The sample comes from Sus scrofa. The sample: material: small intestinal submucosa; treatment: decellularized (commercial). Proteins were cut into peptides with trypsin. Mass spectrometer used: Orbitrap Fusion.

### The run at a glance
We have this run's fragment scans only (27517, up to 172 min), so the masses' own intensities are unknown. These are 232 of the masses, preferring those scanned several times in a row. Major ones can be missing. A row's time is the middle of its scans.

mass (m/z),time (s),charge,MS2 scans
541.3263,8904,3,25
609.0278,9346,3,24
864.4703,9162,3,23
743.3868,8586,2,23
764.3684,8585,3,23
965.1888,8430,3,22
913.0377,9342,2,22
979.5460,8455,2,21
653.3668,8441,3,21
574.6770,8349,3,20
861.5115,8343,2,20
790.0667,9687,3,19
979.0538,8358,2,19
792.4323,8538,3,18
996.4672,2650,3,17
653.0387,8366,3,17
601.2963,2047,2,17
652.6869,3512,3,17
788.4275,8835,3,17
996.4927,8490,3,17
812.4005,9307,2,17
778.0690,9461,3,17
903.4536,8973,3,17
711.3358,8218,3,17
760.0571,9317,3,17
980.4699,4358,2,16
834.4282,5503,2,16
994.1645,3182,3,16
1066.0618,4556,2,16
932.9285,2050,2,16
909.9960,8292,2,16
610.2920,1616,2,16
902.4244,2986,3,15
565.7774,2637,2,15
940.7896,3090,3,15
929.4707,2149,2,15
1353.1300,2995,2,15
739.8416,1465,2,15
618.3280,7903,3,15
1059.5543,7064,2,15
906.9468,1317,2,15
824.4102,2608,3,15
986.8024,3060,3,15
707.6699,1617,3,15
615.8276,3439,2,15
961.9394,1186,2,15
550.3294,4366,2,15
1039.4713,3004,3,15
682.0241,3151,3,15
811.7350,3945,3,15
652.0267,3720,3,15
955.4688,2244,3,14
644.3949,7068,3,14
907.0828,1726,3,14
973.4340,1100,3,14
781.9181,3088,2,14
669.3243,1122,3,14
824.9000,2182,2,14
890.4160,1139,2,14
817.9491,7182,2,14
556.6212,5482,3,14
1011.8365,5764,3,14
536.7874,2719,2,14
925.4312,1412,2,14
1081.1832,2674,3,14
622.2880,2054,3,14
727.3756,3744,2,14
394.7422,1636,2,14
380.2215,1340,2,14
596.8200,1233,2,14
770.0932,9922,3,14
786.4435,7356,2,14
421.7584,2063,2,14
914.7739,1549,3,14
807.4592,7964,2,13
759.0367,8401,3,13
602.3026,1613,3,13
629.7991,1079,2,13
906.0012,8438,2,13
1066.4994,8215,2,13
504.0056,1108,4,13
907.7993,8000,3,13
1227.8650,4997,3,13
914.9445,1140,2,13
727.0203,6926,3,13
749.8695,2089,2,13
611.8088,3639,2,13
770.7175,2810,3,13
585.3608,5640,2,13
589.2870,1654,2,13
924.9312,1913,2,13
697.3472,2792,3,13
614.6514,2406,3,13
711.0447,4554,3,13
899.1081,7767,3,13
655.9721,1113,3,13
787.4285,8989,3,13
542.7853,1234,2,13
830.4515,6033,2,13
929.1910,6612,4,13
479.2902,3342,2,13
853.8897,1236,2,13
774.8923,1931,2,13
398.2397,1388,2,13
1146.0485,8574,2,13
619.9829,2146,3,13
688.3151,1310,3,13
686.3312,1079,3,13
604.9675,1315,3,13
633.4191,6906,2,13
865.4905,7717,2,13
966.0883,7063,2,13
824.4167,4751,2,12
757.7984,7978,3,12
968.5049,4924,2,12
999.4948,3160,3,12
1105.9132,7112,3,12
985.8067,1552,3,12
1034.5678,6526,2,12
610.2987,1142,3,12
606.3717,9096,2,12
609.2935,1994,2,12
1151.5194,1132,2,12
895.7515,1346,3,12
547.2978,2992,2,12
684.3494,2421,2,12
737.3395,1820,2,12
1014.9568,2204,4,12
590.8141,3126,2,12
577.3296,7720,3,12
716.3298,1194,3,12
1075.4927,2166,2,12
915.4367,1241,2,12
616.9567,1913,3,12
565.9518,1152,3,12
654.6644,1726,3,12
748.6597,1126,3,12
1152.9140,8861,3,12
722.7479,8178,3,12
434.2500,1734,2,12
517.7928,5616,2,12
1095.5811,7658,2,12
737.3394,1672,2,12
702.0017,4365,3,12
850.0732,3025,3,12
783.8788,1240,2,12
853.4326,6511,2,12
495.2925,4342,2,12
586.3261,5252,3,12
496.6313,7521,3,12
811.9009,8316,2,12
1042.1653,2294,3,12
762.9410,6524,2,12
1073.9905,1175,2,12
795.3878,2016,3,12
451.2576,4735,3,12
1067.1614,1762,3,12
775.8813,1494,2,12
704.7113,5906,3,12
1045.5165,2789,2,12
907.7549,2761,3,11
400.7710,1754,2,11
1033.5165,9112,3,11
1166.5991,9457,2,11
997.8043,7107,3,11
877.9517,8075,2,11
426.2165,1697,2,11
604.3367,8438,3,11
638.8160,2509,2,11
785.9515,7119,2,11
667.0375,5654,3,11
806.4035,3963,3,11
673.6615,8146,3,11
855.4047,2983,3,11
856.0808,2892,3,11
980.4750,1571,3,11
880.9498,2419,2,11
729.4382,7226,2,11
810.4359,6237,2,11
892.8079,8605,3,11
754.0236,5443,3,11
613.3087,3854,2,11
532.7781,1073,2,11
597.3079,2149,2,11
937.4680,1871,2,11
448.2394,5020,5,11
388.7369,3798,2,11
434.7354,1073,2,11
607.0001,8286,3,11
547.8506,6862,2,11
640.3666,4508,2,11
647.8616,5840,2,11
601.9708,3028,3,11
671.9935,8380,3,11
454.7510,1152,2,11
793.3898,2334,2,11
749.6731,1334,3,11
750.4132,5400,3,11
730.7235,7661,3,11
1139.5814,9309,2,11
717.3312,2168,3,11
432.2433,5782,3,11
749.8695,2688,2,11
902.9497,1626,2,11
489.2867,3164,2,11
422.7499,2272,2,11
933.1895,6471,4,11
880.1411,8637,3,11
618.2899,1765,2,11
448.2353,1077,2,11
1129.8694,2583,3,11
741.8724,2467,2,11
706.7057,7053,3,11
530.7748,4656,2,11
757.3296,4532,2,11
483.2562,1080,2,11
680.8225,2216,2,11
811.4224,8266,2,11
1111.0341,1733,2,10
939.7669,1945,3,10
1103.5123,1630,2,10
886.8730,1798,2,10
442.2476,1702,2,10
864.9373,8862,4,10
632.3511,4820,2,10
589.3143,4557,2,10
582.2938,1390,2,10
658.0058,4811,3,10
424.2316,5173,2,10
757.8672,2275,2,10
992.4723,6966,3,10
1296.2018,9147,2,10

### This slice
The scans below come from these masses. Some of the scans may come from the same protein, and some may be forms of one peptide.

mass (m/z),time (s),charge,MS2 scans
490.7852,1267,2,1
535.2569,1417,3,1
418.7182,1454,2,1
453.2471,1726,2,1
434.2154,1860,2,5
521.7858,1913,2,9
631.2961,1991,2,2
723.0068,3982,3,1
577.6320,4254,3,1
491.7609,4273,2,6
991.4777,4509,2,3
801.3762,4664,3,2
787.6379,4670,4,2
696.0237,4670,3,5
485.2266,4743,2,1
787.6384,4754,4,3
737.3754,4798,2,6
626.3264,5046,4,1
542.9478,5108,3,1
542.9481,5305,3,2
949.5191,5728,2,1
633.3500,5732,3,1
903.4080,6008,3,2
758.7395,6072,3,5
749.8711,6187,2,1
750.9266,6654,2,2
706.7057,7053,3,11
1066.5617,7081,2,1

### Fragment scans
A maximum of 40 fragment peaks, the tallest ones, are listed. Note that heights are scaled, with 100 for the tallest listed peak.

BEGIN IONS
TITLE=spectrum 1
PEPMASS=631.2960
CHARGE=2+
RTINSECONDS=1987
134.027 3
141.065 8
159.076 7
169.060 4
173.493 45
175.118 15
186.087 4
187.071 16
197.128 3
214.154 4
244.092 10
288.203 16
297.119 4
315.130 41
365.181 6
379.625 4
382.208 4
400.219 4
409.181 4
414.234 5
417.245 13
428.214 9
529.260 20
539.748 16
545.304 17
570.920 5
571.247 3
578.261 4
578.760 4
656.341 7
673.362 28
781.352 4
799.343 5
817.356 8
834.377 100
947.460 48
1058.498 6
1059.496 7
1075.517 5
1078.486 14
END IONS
Assigned peaks:
m/z 834.38: y6
m/z 947.46: y7
m/z 315.13: b3
m/z 673.36: y5
m/z 529.26: y8-H2O²⁺
m/z 545.30: y4
m/z 288.20: y2
m/z 187.07: b2
m/z 175.12: y1
m/z 417.25: y3
m/z 244.09: internal-DQ
m/z 428.21: b4
m/z 817.36: y6-NH3
m/z 159.08: a2
m/z 656.34: y5-NH3
m/z 1059.50: y8-NH3+i
m/z 1058.50: y8-NH3
m/z 1075.52: y8
m/z 409.18: y6-NH3²⁺
m/z 297.12: b3-H2O
m/z 400.22: y3-NH3
m/z 169.06: b2-H2O
Hits:
1. ADQLC(+58.01)QQELR | 99%
Source protein: Peripherin (A0A480NB69)

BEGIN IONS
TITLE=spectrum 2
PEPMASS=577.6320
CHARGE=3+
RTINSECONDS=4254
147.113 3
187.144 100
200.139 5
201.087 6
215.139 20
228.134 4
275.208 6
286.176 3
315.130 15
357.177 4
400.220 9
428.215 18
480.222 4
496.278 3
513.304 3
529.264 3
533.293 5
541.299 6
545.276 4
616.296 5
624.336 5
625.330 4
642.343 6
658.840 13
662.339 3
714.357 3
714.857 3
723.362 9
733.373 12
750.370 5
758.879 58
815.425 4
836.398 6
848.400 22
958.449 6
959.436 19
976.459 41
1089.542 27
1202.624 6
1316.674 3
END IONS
Assigned peaks:
m/z 187.14: a2
m/z 758.88: y13²⁺
m/z 976.46: y8
m/z 1089.54: y9
m/z 848.40: y7
m/z 215.14: b2
m/z 959.44: y8-NH3
m/z 428.22: internal-LAEN
m/z 315.13: internal-AEN
m/z 658.84: y11²⁺
m/z 733.37: y6
m/z 723.36: y12²⁺
m/z 958.45: y8-H2O
m/z 275.21: y2
m/z 1202.62: y10
m/z 201.09: internal-AE
m/z 642.34: b6
m/z 533.29: y4
m/z 200.14: internal-NL-CO
m/z 750.37: y13-NH3²⁺
m/z 624.34: b6-H2O
m/z 228.13: internal-NL
m/z 357.18: internal-ENL
m/z 815.43: y14²⁺
m/z 545.28: y9²⁺
m/z 480.22: y8-NH3²⁺
m/z 1316.67: y11
m/z 662.34: y5
m/z 147.11: y1
m/z 286.18: b3
m/z 714.86: y12-H2O²⁺+i
m/z 529.26: b5
m/z 714.36: y12-H2O²⁺
Hits:
1. TLAENLIQDAEEEKK | 99%
Source protein: Olfactomedin-like domain-containing protein (A0A4X1SIJ4)

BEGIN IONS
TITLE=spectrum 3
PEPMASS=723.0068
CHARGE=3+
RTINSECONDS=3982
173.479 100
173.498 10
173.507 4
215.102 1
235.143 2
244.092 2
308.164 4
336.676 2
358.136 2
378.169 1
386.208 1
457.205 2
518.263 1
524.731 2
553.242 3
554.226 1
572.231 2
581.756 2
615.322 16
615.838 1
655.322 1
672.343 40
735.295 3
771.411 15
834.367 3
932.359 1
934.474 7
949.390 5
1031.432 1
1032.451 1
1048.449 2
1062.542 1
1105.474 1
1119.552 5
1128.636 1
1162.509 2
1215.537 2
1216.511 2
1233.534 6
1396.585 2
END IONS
Assigned peaks:
m/z 672.34: y6
m/z 615.32: y5
m/z 771.41: y7
m/z 934.47: y8
m/z 1233.53: b12
m/z 949.39: b8
m/z 1119.55: y11
m/z 308.16: y5²⁺
m/z 735.30: b6
m/z 834.37: b7
m/z 1216.51: b12-NH3
m/z 457.21: b4
m/z 1162.51: b11
m/z 244.09: b2
m/z 336.68: y6²⁺
m/z 572.23: b5
m/z 1215.54: b12-H2O
m/z 358.14: b3
m/z 1396.59: b13
m/z 1048.45: b9
m/z 655.32: y6-NH3
m/z 1062.54: y10
m/z 518.26: y4
m/z 1031.43: b9-NH3
m/z 554.23: b5-H2O
m/z 1105.47: b10
m/z 378.17: internal-VDY
m/z 932.36: b8-NH3
m/z 215.10: internal-VD
m/z 386.21: y7²⁺
Hits:
1. NENVDYVDVGGAYVGPTQNR | 99%
Source protein: Amine oxidase [flavin-containing] A (MAOA, Q6Q2J0)

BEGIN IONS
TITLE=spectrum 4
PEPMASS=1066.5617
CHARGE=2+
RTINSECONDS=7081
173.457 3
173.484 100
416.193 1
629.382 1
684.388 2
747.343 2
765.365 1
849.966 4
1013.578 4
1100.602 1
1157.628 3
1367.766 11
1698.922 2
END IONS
Assigned peaks:
m/z 1367.77: y13
m/z 1013.58: y9
m/z 849.97: y16²⁺
m/z 1157.63: y11
m/z 684.39: y13²⁺
m/z 747.34: b8-H2O
m/z 1698.92: y16
m/z 1100.60: y10
m/z 629.38: y5
m/z 416.19: b5-H2O
m/z 765.37: b8
Hits:
1. TFGGAPSFPLGSPLSSPVFPR(+14.02) | 35%
Source protein: Desmin (DES, P02540), if the peptide is right

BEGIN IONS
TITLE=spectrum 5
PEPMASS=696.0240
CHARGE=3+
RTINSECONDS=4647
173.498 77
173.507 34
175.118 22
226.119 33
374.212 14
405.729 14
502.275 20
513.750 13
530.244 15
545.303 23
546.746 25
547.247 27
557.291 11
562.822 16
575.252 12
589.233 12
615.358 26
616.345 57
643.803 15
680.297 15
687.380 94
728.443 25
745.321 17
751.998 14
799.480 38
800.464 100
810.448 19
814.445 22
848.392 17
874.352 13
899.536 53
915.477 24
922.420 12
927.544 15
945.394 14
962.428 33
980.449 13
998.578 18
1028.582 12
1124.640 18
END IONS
Assigned peaks:
m/z 800.46: y7
m/z 687.38: y6
m/z 616.35: y5
m/z 899.54: y8
m/z 226.12: internal-PQ
m/z 962.43: b8
m/z 545.30: y4
m/z 175.12: y1
m/z 1124.64: y10
m/z 848.39: b7
m/z 562.82: y10²⁺
m/z 945.39: b8-NH3
m/z 557.29: b5
Hits:
1. LTDQVM(+31.99)QNPQVLAALQER | 85%
Source protein: Nucleosome assembly protein 1 like 4 (NAP1L4, A0A5G2QGC0)

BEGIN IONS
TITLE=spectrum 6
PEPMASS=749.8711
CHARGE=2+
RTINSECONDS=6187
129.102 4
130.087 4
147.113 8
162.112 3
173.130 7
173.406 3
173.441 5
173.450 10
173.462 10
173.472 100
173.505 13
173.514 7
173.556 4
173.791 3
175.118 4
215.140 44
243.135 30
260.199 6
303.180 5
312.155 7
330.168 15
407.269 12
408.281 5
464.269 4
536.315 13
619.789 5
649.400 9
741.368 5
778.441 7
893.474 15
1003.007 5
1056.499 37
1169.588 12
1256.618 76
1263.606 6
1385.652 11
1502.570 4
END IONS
Assigned peaks:
m/z 1256.62: y10
m/z 215.14: a2
m/z 1056.50: y8
m/z 243.14: b2
m/z 893.47: y7
m/z 330.17: b3
m/z 536.32: y4
m/z 1169.59: y9
m/z 407.27: y3
m/z 1385.65: y11
m/z 649.40: y5
m/z 147.11: y1
m/z 312.16: b3-H2O
m/z 778.44: y6
m/z 260.20: y2
m/z 741.37: precursor-NH3²⁺
m/z 129.10: y1-H2O
m/z 130.09: y1-NH3
Hits:
1. IESLM(+31.99)DEIEFLK | 90%
Source protein: Peripherin (A0A480NB69)

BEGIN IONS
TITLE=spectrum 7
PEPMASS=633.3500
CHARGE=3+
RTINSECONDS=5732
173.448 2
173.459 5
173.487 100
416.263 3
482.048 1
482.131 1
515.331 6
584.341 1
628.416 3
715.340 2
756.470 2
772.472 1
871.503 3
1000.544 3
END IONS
Assigned peaks:
m/z 515.33: y4
m/z 871.50: y7
m/z 628.42: y5
m/z 416.26: y3
m/z 1000.54: y8
m/z 756.47: y6
m/z 584.34: b5
Hits:
1. LQTQINSLEDQLVQIR | 90%
Source protein: Keratin, type I cytoskeletal 20 (KRT20, A0A8D1MD92) (or a close relative)

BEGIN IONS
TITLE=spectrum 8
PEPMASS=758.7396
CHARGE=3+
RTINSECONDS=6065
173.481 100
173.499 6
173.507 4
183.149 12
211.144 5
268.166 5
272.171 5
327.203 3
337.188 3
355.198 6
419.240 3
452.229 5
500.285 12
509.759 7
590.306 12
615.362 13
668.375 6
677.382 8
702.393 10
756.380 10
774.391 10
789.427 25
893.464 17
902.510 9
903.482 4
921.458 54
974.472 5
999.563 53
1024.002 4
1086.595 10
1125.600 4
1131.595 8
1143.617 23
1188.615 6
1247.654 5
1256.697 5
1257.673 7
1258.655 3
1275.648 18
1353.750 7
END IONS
Assigned peaks:
m/z 921.46: b9
m/z 999.56: y9
m/z 789.43: y7
m/z 1143.62: y11
m/z 1275.65: b13
m/z 893.46: a9
m/z 615.36: y5
m/z 500.29: y9²⁺
m/z 590.31: b6
m/z 183.15: internal-PL-CO
m/z 702.39: y6
m/z 774.39: b8
m/z 756.38: b8-H2O
m/z 1086.60: y10
m/z 902.51: y8
m/z 1131.60: b11
m/z 677.38: y13²⁺
m/z 509.76: b10²⁺
m/z 1353.75: y13
m/z 1188.62: b12
m/z 355.20: internal-PLGS
m/z 668.38: y13-H2O²⁺
m/z 211.14: internal-PL
m/z 452.23: b9-H2O²⁺
m/z 1247.65: a13
m/z 268.17: internal-PLG
m/z 1256.70: y12
m/z 272.17: y2
m/z 1125.60: y11-H2O
m/z 419.24: y3
Hits:
1. RTFGGAPSFPLGSPLSSPVFPR | 99%
Source protein: Desmin (DES, P02540)

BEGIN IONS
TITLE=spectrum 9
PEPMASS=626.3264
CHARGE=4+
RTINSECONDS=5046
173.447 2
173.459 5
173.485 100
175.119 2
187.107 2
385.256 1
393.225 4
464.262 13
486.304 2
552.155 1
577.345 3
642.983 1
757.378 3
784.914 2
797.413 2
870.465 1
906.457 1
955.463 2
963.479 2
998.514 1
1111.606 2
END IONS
Assigned peaks:
m/z 464.26: y4
m/z 393.23: y3
m/z 757.38: b6
m/z 577.35: y5
m/z 784.91: b13²⁺
m/z 175.12: y1
m/z 963.48: b16²⁺
m/z 1111.61: b9
m/z 998.51: b8
m/z 870.47: b7
m/z 906.46: b15²⁺
Hits:
1. AK(+58.01)LQEEIQLKEEAENNLAAFR | 65%
Source protein: Desmin (DES, P02540), if the peptide is right

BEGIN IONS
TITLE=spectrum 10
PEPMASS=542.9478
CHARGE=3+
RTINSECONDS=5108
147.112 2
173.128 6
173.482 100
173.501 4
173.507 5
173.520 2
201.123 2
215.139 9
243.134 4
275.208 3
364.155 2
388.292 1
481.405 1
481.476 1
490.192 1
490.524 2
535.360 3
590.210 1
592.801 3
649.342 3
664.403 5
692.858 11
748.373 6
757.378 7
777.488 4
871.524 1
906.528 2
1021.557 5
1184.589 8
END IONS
Relative to scan 6, this peptide measures about 128.09 Da heavier. Shared peaks include scan 6's b2 and y1. Moved by the same mass: scan 6's y2 to 388.29 (y3 here), y3 to 535.36 (y4 here), y4 to 664.40 (y5 here), y5 to 777.49 (y6 here), y6 to 906.53 (y7 here).
Assigned peaks:
m/z 692.86: y11²⁺
m/z 215.14: a2
m/z 1184.59: y9
m/z 757.38: y12²⁺
m/z 748.37: y12-H2O²⁺
m/z 664.40: y5
m/z 1021.56: y8
m/z 243.13: b2
m/z 777.49: y6
m/z 592.80: y9²⁺
m/z 275.21: y2
m/z 649.34: y10²⁺
m/z 535.36: y4
m/z 147.11: y1
m/z 906.53: y7
m/z 364.16: internal-SLM(+31.99)
m/z 388.29: y3
Hits:
1. IESLM(+31.99)DEIEFLKK | 90%
Source protein: Peripherin (A0A480NB69)

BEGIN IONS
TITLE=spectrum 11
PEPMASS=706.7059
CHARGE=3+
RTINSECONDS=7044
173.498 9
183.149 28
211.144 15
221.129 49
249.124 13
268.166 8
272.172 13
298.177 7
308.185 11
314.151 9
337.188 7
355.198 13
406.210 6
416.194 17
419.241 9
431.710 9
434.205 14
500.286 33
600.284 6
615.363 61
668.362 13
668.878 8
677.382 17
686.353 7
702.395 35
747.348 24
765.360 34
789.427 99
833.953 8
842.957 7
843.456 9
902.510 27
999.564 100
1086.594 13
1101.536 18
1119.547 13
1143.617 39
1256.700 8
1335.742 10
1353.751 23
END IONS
Relative to scan 8, this peptide measures about 156.10 Da lighter. The peaks in common include that scan's y8, y9, y9²⁺, y10, y11, y12, y13 and y13²⁺. Moved by the same mass: that scan's b6 to 434.21 (b5 here), b9 to 765.36 (b8 here), b13 to 1119.55 (b12 here).
Assigned peaks:
m/z 999.56: y9
m/z 789.43: y7
m/z 615.36: y5
m/z 221.13: a2
m/z 1143.62: y11
m/z 702.40: y6
m/z 765.36: b8
m/z 500.29: y9²⁺
m/z 183.15: internal-PL-CO
m/z 902.51: y8
m/z 747.35: b8-H2O
m/z 1353.75: y13
m/z 1101.54: b12-H2O
m/z 416.19: b5-H2O
m/z 677.38: y13²⁺
m/z 211.14: internal-PL
m/z 434.21: b5
m/z 1086.59: y10
m/z 272.17: y2
m/z 1119.55: b12
m/z 355.20: internal-PLGS
m/z 249.12: b2
m/z 308.19: y5²⁺
m/z 1335.74: y13-H2O
m/z 419.24: y3
m/z 843.46: y16²⁺+i
m/z 833.95: y16-H2O²⁺
m/z 268.17: internal-PLG
m/z 1256.70: y12
m/z 298.18: internal-SPL
m/z 842.96: y16²⁺
m/z 406.21: a5
m/z 600.28: b7-H2O
Hits:
1. TFGGAPSFPLGSPLSSPVFPR | 99%
Source protein: Desmin (DES, P02540)

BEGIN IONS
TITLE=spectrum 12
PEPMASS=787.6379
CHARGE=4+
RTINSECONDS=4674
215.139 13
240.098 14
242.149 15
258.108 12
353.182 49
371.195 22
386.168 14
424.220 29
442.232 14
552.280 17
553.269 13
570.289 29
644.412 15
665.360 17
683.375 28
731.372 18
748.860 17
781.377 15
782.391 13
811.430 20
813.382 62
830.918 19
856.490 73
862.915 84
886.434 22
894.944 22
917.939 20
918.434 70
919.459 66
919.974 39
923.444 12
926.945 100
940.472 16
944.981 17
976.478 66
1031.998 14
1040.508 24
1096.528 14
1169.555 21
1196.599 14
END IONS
Assigned peaks:
m/z 926.95: y16²⁺
m/z 862.92: y15²⁺
m/z 856.49: y8
m/z 918.43: y16-NH3²⁺
m/z 976.48: y17²⁺
m/z 813.38: y14²⁺
m/z 353.18: b3-H2O
m/z 570.29: b5
m/z 424.22: b4-H2O
m/z 683.38: b6
m/z 1040.51: y18²⁺
m/z 894.94: y16-CH4SO²⁺
m/z 371.20: b3
m/z 917.94: y16-H2O²⁺
m/z 811.43: b7
m/z 830.92: y15-CH4SO²⁺
m/z 748.86: y13²⁺
m/z 552.28: b5-H2O
m/z 665.36: b6-H2O
m/z 940.47: b8
m/z 781.38: y14-CH4SO²⁺
m/z 644.41: y6
m/z 242.15: internal-LQ
m/z 442.23: b4
m/z 386.17: internal-QEQ
m/z 1196.60: b10
m/z 1032.00: y18-NH3²⁺
m/z 240.10: internal-QE-H2O
m/z 215.14: a2
m/z 258.11: internal-QE
m/z 923.44: b8-NH3
Hits:
1. ELQAQLQEQQVQVEM(+31.99)DM(+15.99)SKPDLTAALR | 85%
Source protein: Desmin (DES, P02540)

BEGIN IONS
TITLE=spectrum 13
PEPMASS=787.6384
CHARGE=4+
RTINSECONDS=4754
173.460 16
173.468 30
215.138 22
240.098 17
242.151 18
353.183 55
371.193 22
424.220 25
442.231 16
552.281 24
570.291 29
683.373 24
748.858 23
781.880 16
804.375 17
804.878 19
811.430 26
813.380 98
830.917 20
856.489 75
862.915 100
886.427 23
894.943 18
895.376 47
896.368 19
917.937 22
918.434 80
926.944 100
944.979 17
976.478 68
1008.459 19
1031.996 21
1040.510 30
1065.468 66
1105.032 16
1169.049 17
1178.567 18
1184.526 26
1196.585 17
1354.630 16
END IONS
Assigned peaks:
m/z 926.94: y16²⁺
m/z 862.92: y15²⁺
m/z 813.38: y14²⁺
m/z 918.43: y16-NH3²⁺
m/z 856.49: y8
m/z 976.48: y17²⁺
m/z 353.18: b3-H2O
m/z 1040.51: y18²⁺
m/z 570.29: b5
m/z 811.43: b7
m/z 424.22: b4-H2O
m/z 552.28: b5-H2O
m/z 683.37: b6
m/z 748.86: y13²⁺
m/z 917.94: y16-H2O²⁺
m/z 371.19: b3
m/z 215.14: a2
m/z 1032.00: y18-NH3²⁺
m/z 830.92: y15-CH4SO²⁺
m/z 804.88: y14-H2O²⁺+i
m/z 894.94: y16-CH4SO²⁺
m/z 242.15: internal-LQ
m/z 804.38: y14-H2O²⁺
m/z 1196.59: b10
m/z 1169.05: y20²⁺
m/z 442.23: b4
Hits:
1. ELQAQLQEQQVQVEM(+15.99)DM(+31.99)SKPDLTAALR | 40%
Source protein: Desmin (DES, P02540), if the peptide is right

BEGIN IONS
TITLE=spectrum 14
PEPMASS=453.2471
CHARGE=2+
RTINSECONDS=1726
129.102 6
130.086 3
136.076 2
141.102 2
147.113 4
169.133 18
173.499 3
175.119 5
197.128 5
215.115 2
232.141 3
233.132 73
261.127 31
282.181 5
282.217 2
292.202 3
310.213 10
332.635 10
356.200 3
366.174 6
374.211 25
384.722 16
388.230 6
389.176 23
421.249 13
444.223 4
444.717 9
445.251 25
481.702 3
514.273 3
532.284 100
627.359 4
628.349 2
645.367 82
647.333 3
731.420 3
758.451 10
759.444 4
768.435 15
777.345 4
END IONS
Assigned peaks:
m/z 532.28: y6
m/z 645.37: y7
m/z 233.13: a2
m/z 261.13: b2
m/z 445.25: y5
m/z 374.21: b3
m/z 421.25: precursor-CH4SO²⁺
m/z 310.21: b3-CH4SO
m/z 758.45: y8
m/z 388.23: y4
m/z 197.13: b2-CH4SO
m/z 175.12: y1
m/z 627.36: y7-H2O
m/z 232.14: y2
m/z 356.20: b3-H2O
m/z 514.27: y6-H2O
m/z 215.12: y2-NH3
Hits:
1. M(+15.99)LLSGGVGR | 99%
Source protein: Olfactomedin-like domain-containing protein (A0A4X1SIJ4)

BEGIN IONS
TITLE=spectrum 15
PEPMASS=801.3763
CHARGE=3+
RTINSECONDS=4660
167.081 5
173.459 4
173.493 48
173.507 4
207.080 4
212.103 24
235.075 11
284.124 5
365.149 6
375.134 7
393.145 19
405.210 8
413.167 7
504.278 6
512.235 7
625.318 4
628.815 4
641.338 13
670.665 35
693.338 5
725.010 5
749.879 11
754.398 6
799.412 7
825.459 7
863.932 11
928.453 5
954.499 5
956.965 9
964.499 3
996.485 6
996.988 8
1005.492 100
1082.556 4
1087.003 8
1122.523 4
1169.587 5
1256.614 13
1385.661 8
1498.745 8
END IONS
Assigned peaks:
m/z 1005.49: y18²⁺
m/z 212.10: b3-H2O
m/z 393.15: b4
m/z 1256.61: y11
m/z 641.34: y5
m/z 749.88: y13²⁺
m/z 235.08: internal-AM(+31.99)
m/z 863.93: y15²⁺
m/z 956.97: y17²⁺
m/z 405.21: y3
m/z 1385.66: y12
m/z 1087.00: y19²⁺
m/z 1498.75: y13
m/z 996.99: y18-NH3²⁺
m/z 799.41: y14²⁺
m/z 512.24: internal-PGEEV
m/z 825.46: y7
m/z 375.13: b4-H2O
m/z 413.17: internal-PGEE
m/z 504.28: y4
m/z 365.15: a4
m/z 996.49: y18-H2O²⁺
m/z 954.50: y8
m/z 693.34: y12²⁺
m/z 928.45: y16²⁺
m/z 1169.59: y10
m/z 284.12: internal-PGE
m/z 725.01: y19³⁺
m/z 1122.52: y20²⁺
m/z 628.82: y11²⁺
m/z 625.32: internal-PGEEVL
m/z 1082.56: y9
m/z 207.08: internal-AM(+31.99)-CO
Hits:
1. GTAM(+31.99)PGEEVLESSQEALHVTER | 90%
Source protein: Gremlin-1 (GREM1, A0A8D0UBV4)

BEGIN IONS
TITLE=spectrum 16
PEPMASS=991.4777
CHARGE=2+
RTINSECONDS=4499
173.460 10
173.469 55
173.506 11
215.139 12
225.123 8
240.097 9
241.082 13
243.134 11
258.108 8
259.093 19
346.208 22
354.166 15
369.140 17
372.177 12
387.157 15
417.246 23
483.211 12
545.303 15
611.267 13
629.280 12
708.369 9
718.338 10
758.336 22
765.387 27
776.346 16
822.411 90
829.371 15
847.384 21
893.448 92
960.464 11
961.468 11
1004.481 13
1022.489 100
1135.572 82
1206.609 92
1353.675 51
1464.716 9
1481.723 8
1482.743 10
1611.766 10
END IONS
Assigned peaks:
m/z 1022.49: y11
m/z 893.45: y10
m/z 1206.61: y13
m/z 822.41: y9
m/z 1135.57: y12
m/z 1353.68: y14
m/z 765.39: y8
m/z 417.25: y5
m/z 346.21: y4
m/z 758.34: b6-H2O
m/z 847.38: b7
m/z 259.09: internal-EE
m/z 776.35: b6
m/z 354.17: b3-H2O
m/z 545.30: y6
m/z 829.37: b7-H2O
m/z 611.27: b5-H2O
m/z 241.08: internal-EE-H2O
m/z 1004.48: y11-H2O
m/z 372.18: b3
m/z 483.21: b4-H2O
m/z 215.14: a2
m/z 629.28: b5
m/z 243.13: b2
m/z 961.47: b8+i
m/z 960.46: b8
m/z 708.37: y7
m/z 240.10: internal-EQ-H2O
m/z 1464.72: y15-NH3
m/z 258.11: internal-EQ
m/z 225.12: b2-H2O
m/z 1481.72: y15
Hits:
1. ELEEQFALEAGGYQAGAAK | 99%
Source protein: Peripherin (A0A480NB69)

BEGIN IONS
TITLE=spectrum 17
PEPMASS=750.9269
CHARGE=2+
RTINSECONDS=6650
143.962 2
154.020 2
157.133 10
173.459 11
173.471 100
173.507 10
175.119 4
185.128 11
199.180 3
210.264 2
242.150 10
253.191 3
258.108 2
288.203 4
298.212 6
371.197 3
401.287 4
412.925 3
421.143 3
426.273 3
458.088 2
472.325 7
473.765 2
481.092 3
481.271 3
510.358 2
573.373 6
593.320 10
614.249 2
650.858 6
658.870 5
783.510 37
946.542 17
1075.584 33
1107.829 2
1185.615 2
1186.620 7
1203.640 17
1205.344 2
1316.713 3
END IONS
Assigned peaks:
m/z 783.51: y7
m/z 1075.58: y9
m/z 946.54: y8
m/z 1203.64: y10
m/z 185.13: b2
m/z 157.13: a2
m/z 593.32: y10-H2O²⁺
m/z 242.15: internal-LQ
m/z 1186.62: y10-NH3
m/z 472.33: y4
m/z 298.21: b3
m/z 573.37: y5
m/z 658.87: y11²⁺
m/z 288.20: y2
m/z 401.29: y3
m/z 175.12: y1
m/z 1316.71: y11
m/z 426.27: b4
m/z 1185.62: y10-H2O
m/z 258.11: internal-QE
Hits:
1. ALLQEM(+31.99)PLTALLR | 90%
Source protein: RNA-binding protein RO60 (A0A8D1PEN9)

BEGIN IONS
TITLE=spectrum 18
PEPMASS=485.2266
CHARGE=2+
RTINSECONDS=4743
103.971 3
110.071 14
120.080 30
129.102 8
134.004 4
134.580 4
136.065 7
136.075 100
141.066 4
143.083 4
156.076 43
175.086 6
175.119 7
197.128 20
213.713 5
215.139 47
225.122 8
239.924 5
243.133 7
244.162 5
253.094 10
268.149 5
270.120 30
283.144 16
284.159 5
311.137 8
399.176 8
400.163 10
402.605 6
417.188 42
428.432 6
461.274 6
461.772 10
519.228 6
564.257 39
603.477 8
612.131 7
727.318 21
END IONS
Assigned peaks:
m/z 136.08: immonium Y
m/z 215.14: a2
m/z 156.08: y1
m/z 417.19: y3
m/z 564.26: y4
m/z 270.12: y2
m/z 120.08: immonium F
m/z 727.32: y5
m/z 283.14: internal-YF-CO
m/z 110.07: immonium H
m/z 400.16: y3-NH3
m/z 253.09: y2-NH3
m/z 225.12: b2-H2O
m/z 399.18: y3-H2O
m/z 311.14: internal-YF
m/z 243.13: b2
Hits:
1. ELYFFNH | 99%
Source protein: Caspase-3 (A0A8D1K1L5)

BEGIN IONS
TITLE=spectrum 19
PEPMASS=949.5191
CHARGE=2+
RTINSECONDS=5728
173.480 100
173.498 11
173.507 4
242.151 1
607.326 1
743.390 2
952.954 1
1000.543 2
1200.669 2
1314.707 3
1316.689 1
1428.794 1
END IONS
Assigned peaks:
m/z 1314.71: y11
m/z 1000.54: y8
m/z 1200.67: y10
m/z 242.15: b2
Hits:
1. LQTQINSLEDQLVQIR | 90%
Source protein: Keratin, type I cytoskeletal 20 (KRT20, A0A8D1MD92) (or a close relative)

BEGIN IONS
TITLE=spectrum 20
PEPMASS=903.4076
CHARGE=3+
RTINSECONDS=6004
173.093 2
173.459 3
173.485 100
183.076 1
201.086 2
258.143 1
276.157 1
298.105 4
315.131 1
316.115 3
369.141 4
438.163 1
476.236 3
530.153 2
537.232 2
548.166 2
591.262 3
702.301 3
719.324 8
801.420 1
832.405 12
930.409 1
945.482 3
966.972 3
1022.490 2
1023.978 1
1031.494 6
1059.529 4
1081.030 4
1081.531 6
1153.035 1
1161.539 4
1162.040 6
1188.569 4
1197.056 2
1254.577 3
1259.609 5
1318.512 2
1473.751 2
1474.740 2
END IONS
Assigned peaks:
m/z 832.41: y7
m/z 719.32: y6
m/z 1162.04: y20²⁺+i
m/z 1031.49: y18²⁺
m/z 1081.53: y19²⁺+i
m/z 1259.61: y11
m/z 369.14: b4-H2O
m/z 1059.53: y9
m/z 1161.54: y20²⁺
m/z 298.11: b3-H2O
m/z 1081.03: y19²⁺
m/z 1188.57: y10
m/z 591.26: y5
m/z 966.97: y17²⁺
m/z 476.24: y4
m/z 702.30: y6-NH3
m/z 945.48: y8
m/z 1254.58: y22²⁺
m/z 316.12: b3
m/z 1022.49: y18-H2O²⁺
m/z 1197.06: y21²⁺
m/z 173.09: a2
m/z 530.15: b5-H2O
m/z 548.17: b5
m/z 1318.51: b12-H2O
m/z 1473.75: y13
m/z 201.09: b2
m/z 801.42: y14²⁺
m/z 1153.04: y20-NH3²⁺
m/z 183.08: b2-H2O
m/z 930.41: b17-NH3²⁺
m/z 315.13: internal-AEN
m/z 276.16: y2
m/z 258.14: y2-H2O
Hits:
1. EADAC(+58.01)VESEDKTLAENLIQDAEEK | 99%
Source protein: a variant or close relative of Olfactomedin-like domain-containing protein (A0A4X1SIJ4)

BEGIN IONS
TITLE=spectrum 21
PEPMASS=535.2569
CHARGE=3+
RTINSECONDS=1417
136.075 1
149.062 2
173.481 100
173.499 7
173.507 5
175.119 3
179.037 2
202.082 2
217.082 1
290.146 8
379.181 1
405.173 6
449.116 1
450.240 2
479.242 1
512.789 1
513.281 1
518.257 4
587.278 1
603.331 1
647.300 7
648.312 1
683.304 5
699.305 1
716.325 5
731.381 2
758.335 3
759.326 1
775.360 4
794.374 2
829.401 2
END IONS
Assigned peaks:
m/z 290.15: y2
m/z 647.30: y5
m/z 405.17: y3
m/z 716.33: b6
m/z 775.36: y6
m/z 518.26: y4
m/z 758.34: y6-NH3
m/z 175.12: y1
m/z 829.40: b7
m/z 202.08: b2
m/z 379.18: y6-H2O²⁺
m/z 587.28: b5
Hits:
1. SNEKQELQELN(+0.98)DR | 99%
Source protein: a variant or close relative of Peripherin (A0A480NB69)

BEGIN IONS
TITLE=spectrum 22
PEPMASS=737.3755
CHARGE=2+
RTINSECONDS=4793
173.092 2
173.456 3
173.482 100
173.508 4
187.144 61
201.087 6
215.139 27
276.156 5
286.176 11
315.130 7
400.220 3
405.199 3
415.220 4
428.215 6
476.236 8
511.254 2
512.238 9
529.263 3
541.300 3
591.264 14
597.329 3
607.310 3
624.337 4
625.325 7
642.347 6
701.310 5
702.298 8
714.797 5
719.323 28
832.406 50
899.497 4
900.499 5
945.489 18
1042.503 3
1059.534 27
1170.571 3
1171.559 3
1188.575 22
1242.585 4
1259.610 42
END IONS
Compared with scan 20, this peptide measures about 1234.46 Da lighter. The peaks in common include scan 20's y4, y5, y6, y7, y8, y9, y10 and y11.
Assigned peaks:
m/z 187.14: a2
m/z 832.41: y7
m/z 1259.61: y11
m/z 719.32: y6
m/z 215.14: b2
m/z 1059.53: y9
m/z 1188.58: y10
m/z 945.49: y8
m/z 591.26: y5
m/z 286.18: b3
m/z 512.24: b5-NH3
m/z 702.30: y6-NH3
m/z 476.24: y4
m/z 625.33: b6-NH3
m/z 315.13: internal-AEN
m/z 642.35: b6
m/z 428.22: internal-LAEN
m/z 201.09: internal-AE
m/z 276.16: y2
m/z 701.31: y6-H2O
m/z 415.22: b4
m/z 624.34: b6-H2O
m/z 1242.59: y11-NH3
m/z 405.20: y3
m/z 1042.50: y9-NH3
m/z 1171.56: y10-NH3
m/z 1170.57: y10-H2O
m/z 529.26: b5
m/z 173.09: internal-AE-CO
m/z 511.25: b5-H2O
Hits:
1. TLAENLIQDAEEK | 99%
Source protein: a variant or close relative of Olfactomedin-like domain-containing protein (A0A4X1SIJ4)

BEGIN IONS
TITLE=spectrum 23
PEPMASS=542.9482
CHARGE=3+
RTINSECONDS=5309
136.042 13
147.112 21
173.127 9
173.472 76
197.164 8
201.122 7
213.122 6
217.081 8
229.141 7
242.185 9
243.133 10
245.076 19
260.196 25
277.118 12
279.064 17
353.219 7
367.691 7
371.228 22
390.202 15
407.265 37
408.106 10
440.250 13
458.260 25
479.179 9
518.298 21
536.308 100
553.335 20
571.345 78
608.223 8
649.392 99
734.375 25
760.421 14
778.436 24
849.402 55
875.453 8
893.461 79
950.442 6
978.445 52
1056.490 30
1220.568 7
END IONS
Relative to scan 6, this peptide measures about 128.10 Da heavier. Recurring here: that scan's y1, y2, y3, y4, y5, y6, y7 and y8. Moved by the same mass: that scan's b2 to 371.23 (b3 here), b3 to 458.26 (b4 here).
Assigned peaks:
m/z 536.31: y4
m/z 649.39: y5
m/z 893.46: y7
m/z 571.35: b5
m/z 849.40: b7
m/z 978.45: b8
m/z 407.27: y3
m/z 1056.49: y8
m/z 260.20: y2
m/z 734.38: b6
m/z 458.26: b4
m/z 778.44: y6
m/z 371.23: b3
m/z 147.11: y1
m/z 518.30: y4-H2O
m/z 553.34: b5-H2O
m/z 245.08: internal-DE
m/z 279.06: internal-M(+31.99)D
m/z 390.20: internal-IEF
m/z 760.42: y6-H2O
m/z 440.25: b4-H2O
m/z 277.12: internal-EF
m/z 243.13: internal-IE
m/z 408.11: internal-M(+31.99)DE
m/z 173.13: internal-SL-CO
m/z 479.18: internal-SLM(+31.99)D
m/z 242.19: b2
m/z 217.08: internal-ES
m/z 875.45: y7-H2O
m/z 201.12: internal-SL
m/z 367.69: b6²⁺
m/z 1220.57: b10
m/z 353.22: b3-H2O
Hits:
1. KIESLM(+31.99)DEIEFLK | 90%
Source protein: Peripherin (A0A480NB69)

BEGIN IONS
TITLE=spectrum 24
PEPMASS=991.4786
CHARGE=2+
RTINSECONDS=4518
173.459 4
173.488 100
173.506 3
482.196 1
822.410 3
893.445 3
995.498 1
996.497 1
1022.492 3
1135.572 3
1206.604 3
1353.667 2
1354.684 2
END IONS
The same precursor as scan 16 and at about the same time. Shared peaks include that scan's y9, y10, y11, y12, y13 and y14.
Assigned peaks:
m/z 893.45: y10
m/z 822.41: y9
m/z 1206.60: y13
m/z 1135.57: y12
m/z 1022.49: y11
m/z 1353.67: y14
Hits:
1. ELEEQFALEAGGYQAGAAK | 90%
Source protein: Peripherin (A0A480NB69)

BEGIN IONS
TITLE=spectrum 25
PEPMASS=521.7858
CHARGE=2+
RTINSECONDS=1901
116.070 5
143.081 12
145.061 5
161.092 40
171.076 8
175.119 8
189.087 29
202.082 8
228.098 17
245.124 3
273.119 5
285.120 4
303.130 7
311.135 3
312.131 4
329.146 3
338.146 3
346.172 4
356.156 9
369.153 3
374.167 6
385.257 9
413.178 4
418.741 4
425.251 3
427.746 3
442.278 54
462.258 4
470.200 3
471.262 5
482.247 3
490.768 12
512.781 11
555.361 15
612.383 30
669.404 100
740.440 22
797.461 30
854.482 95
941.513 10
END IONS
Assigned peaks:
m/z 669.40: y7
m/z 854.48: y10
m/z 442.28: y4
m/z 161.09: a2
m/z 797.46: y9
m/z 612.38: y6
m/z 189.09: b2
m/z 740.44: y8
m/z 228.10: b3-H2O
m/z 555.36: y5
m/z 512.78: precursor-H2O²⁺
m/z 941.51: y11
m/z 356.16: b5-H2O
m/z 385.26: y3
m/z 171.08: b2-H2O
m/z 202.08: internal-SGG
m/z 175.12: y1
m/z 303.13: b4
m/z 374.17: b5
m/z 471.26: y11²⁺
m/z 273.12: internal-SGGA
m/z 145.06: internal-SG
m/z 285.12: b4-H2O
m/z 346.17: a5
m/z 462.26: y11-H2O²⁺
m/z 413.18: b6-H2O
m/z 470.20: b7-H2O
m/z 427.75: y10²⁺
m/z 425.25: y4-NH3
Hits:
1. TSGGAGGLGPLR | 99%
Source protein: Desmin (DES, P02540)

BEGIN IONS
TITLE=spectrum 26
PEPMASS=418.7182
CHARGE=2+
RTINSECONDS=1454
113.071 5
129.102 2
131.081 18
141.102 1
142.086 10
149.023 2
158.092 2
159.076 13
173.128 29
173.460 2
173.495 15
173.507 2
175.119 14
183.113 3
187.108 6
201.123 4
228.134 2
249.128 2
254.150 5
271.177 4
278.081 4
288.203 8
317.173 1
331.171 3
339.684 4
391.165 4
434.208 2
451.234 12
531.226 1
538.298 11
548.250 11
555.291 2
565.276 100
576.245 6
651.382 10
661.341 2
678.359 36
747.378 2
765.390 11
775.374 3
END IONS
Assigned peaks:
m/z 565.28: y4
m/z 678.36: y5
m/z 173.13: internal-SI-CO
m/z 131.08: a2
m/z 175.12: y1
m/z 159.08: b2
m/z 451.23: y3
m/z 765.39: y6
m/z 548.25: y4-NH3
m/z 288.20: y2
m/z 254.15: b3-H2O
m/z 278.08: internal-NM(+31.99)
m/z 339.68: y5²⁺
m/z 201.12: internal-SI
m/z 271.18: y2-NH3
m/z 391.17: internal-INM(+31.99)
m/z 183.11: internal-SI-H2O
m/z 331.17: y5-NH3²⁺
m/z 747.38: y6-H2O
m/z 228.13: internal-IN
m/z 158.09: y1-NH3
m/z 434.21: y3-NH3
m/z 531.23: b5-H2O
Hits:
1. ASINM(+31.99)LR | 90%
Source protein: Large ribosomal subunit protein uL30 (RPL7, A0A8W4FHN2)

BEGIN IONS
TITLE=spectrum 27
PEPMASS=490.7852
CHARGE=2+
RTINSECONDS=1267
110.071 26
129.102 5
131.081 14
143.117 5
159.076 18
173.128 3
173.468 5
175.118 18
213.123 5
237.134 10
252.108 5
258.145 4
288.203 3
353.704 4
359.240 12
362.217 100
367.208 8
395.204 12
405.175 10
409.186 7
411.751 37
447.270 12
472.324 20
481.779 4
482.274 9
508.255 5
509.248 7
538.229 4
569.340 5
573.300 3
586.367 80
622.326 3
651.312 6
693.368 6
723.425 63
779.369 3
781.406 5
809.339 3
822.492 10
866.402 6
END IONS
Assigned peaks:
m/z 362.22: y6²⁺
m/z 586.37: y5
m/z 723.43: y6
m/z 411.75: y7²⁺
m/z 110.07: immonium H
m/z 472.32: y4
m/z 159.08: b2
m/z 175.12: y1
m/z 131.08: a2
m/z 395.20: b4
m/z 447.27: y8²⁺
m/z 359.24: y3
m/z 237.13: internal-VH
m/z 822.49: y7
m/z 482.27: precursor-NH3²⁺
m/z 367.21: a4
m/z 509.25: b5
m/z 693.37: b7
m/z 252.11: internal-HN
m/z 569.34: y5-NH3
m/z 481.78: precursor-H2O²⁺
m/z 258.15: b3
m/z 353.70: y6-NH3²⁺
m/z 288.20: y2
m/z 622.33: b6
Hits:
1. SAVHNLALR | 99%
Source protein: Olfactomedin-like domain-containing protein (A0A4X1SIJ4)

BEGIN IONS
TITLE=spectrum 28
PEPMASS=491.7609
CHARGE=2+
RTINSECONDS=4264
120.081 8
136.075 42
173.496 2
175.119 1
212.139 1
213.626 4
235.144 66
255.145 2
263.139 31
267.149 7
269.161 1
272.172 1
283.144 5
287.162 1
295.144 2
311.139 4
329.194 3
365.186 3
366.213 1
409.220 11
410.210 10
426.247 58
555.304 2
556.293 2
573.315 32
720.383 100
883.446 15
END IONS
Assigned peaks:
m/z 720.38: y6
m/z 235.14: a2
m/z 426.25: y4
m/z 136.08: immonium Y
m/z 573.32: y5
m/z 263.14: b2
m/z 883.45: y7
m/z 409.22: y4-NH3
m/z 410.21: b3
m/z 120.08: immonium F
m/z 267.15: internal-FF-CO
m/z 283.14: internal-YF-CO
m/z 311.14: internal-YF
m/z 213.63: y4²⁺
m/z 329.19: y3
m/z 255.15: y2-NH3
m/z 295.14: internal-FF
m/z 556.29: y5-NH3
m/z 287.16: y5²⁺
m/z 175.12: y1
m/z 272.17: y2
Hits:
1. VYFFPGPR | 99%
Source protein: Olfactomedin-like domain-containing protein (A0A4X1SIJ4)

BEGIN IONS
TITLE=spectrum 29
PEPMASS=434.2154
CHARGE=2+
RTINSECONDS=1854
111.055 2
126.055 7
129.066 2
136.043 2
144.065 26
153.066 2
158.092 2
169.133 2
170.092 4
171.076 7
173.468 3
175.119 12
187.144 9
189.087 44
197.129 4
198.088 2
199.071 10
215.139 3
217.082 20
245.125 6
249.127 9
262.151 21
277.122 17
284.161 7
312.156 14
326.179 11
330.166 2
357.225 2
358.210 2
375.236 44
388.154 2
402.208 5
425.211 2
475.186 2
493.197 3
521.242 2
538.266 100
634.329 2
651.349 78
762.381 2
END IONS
Assigned peaks: no assignments
Hits: no peptide assigned

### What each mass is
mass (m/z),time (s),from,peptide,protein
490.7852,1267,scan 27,SAVHNLALR,Olfactomedin-like domain-containing protein (A0A4X1SIJ4)
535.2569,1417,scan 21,SNEKQELQELN(+0.98)DR,a variant or close relative of Peripherin (A0A480NB69)
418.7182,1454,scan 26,ASINM(+31.99)LR,RPL7
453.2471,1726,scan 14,M(+15.99)LLSGGVGR,Olfactomedin-like domain-containing protein (A0A4X1SIJ4)
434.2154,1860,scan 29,unknown,-
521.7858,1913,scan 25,TSGGAGGLGPLR,DES
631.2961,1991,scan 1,ADQLC(+58.01)QQELR,Peripherin (A0A480NB69)
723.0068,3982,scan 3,NENVDYVDVGGAYVGPTQNR,MAOA
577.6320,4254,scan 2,TLAENLIQDAEEEKK,Olfactomedin-like domain-containing protein (A0A4X1SIJ4)
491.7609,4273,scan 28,VYFFPGPR,Olfactomedin-like domain-containing protein (A0A4X1SIJ4)
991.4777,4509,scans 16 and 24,ELEEQFALEAGGYQAGAAK,Peripherin (A0A480NB69)
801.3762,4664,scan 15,GTAM(+31.99)PGEEVLESSQEALHVTER,GREM1
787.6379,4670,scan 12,ELQAQLQEQQVQVEM(+31.99)DM(+15.99)SKPDLTAALR,DES
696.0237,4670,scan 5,LTDQVM(+31.99)QNPQVLAALQER,NAP1L4
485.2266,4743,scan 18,ELYFFNH,Caspase-3 (A0A8D1K1L5)
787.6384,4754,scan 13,ELQAQLQEQQVQVEM(+15.99)DM(+31.99)SKPDLTAALR (only a guess),"DES, if the peptide is right"
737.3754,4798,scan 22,TLAENLIQDAEEK,a variant or close relative of Olfactomedin-like domain-containing protein (A0A4X1SIJ4)
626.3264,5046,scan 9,AK(+58.01)LQEEIQLKEEAENNLAAFR (uncertain),"DES, if the peptide is right"
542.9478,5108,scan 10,IESLM(+31.99)DEIEFLKK,Peripherin (A0A480NB69)
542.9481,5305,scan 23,KIESLM(+31.99)DEIEFLK,Peripherin (A0A480NB69)
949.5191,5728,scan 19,LQTQINSLEDQLVQIR,KRT20 (or a close relative)
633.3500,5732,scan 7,LQTQINSLEDQLVQIR,KRT20 (or a close relative)
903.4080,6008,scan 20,EADAC(+58.01)VESEDKTLAENLIQDAEEK,a variant or close relative of Olfactomedin-like domain-containing protein (A0A4X1SIJ4)
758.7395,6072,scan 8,RTFGGAPSFPLGSPLSSPVFPR,DES
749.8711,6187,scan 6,IESLM(+31.99)DEIEFLK,Peripherin (A0A480NB69)
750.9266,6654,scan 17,ALLQEM(+31.99)PLTALLR,RNA-binding protein RO60 (A0A8D1PEN9)
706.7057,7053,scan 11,TFGGAPSFPLGSPLSSPVFPR,DES
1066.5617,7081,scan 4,TFGGAPSFPLGSPLSSPVFPR(+14.02) (only a guess),"DES, if the peptide is right"

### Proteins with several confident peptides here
- Scans 1, 6, 10, 16, 21, 23 and 24: 6 peptides of Peripherin (A0A480NB69) or of its close relatives.
- Scans 2, 14, 20, 22, 27 and 28: 6 peptides of Olfactomedin-like domain-containing protein (A0A4X1SIJ4) or of its close relatives.
- Scans 8, 11, 12 and 25: 4 peptides of Desmin (DES, P02540). These scans cover residues 16-37, 59-70 and 250-276 of its 471 residues. Scans 4, 9 and 13 may belong here too.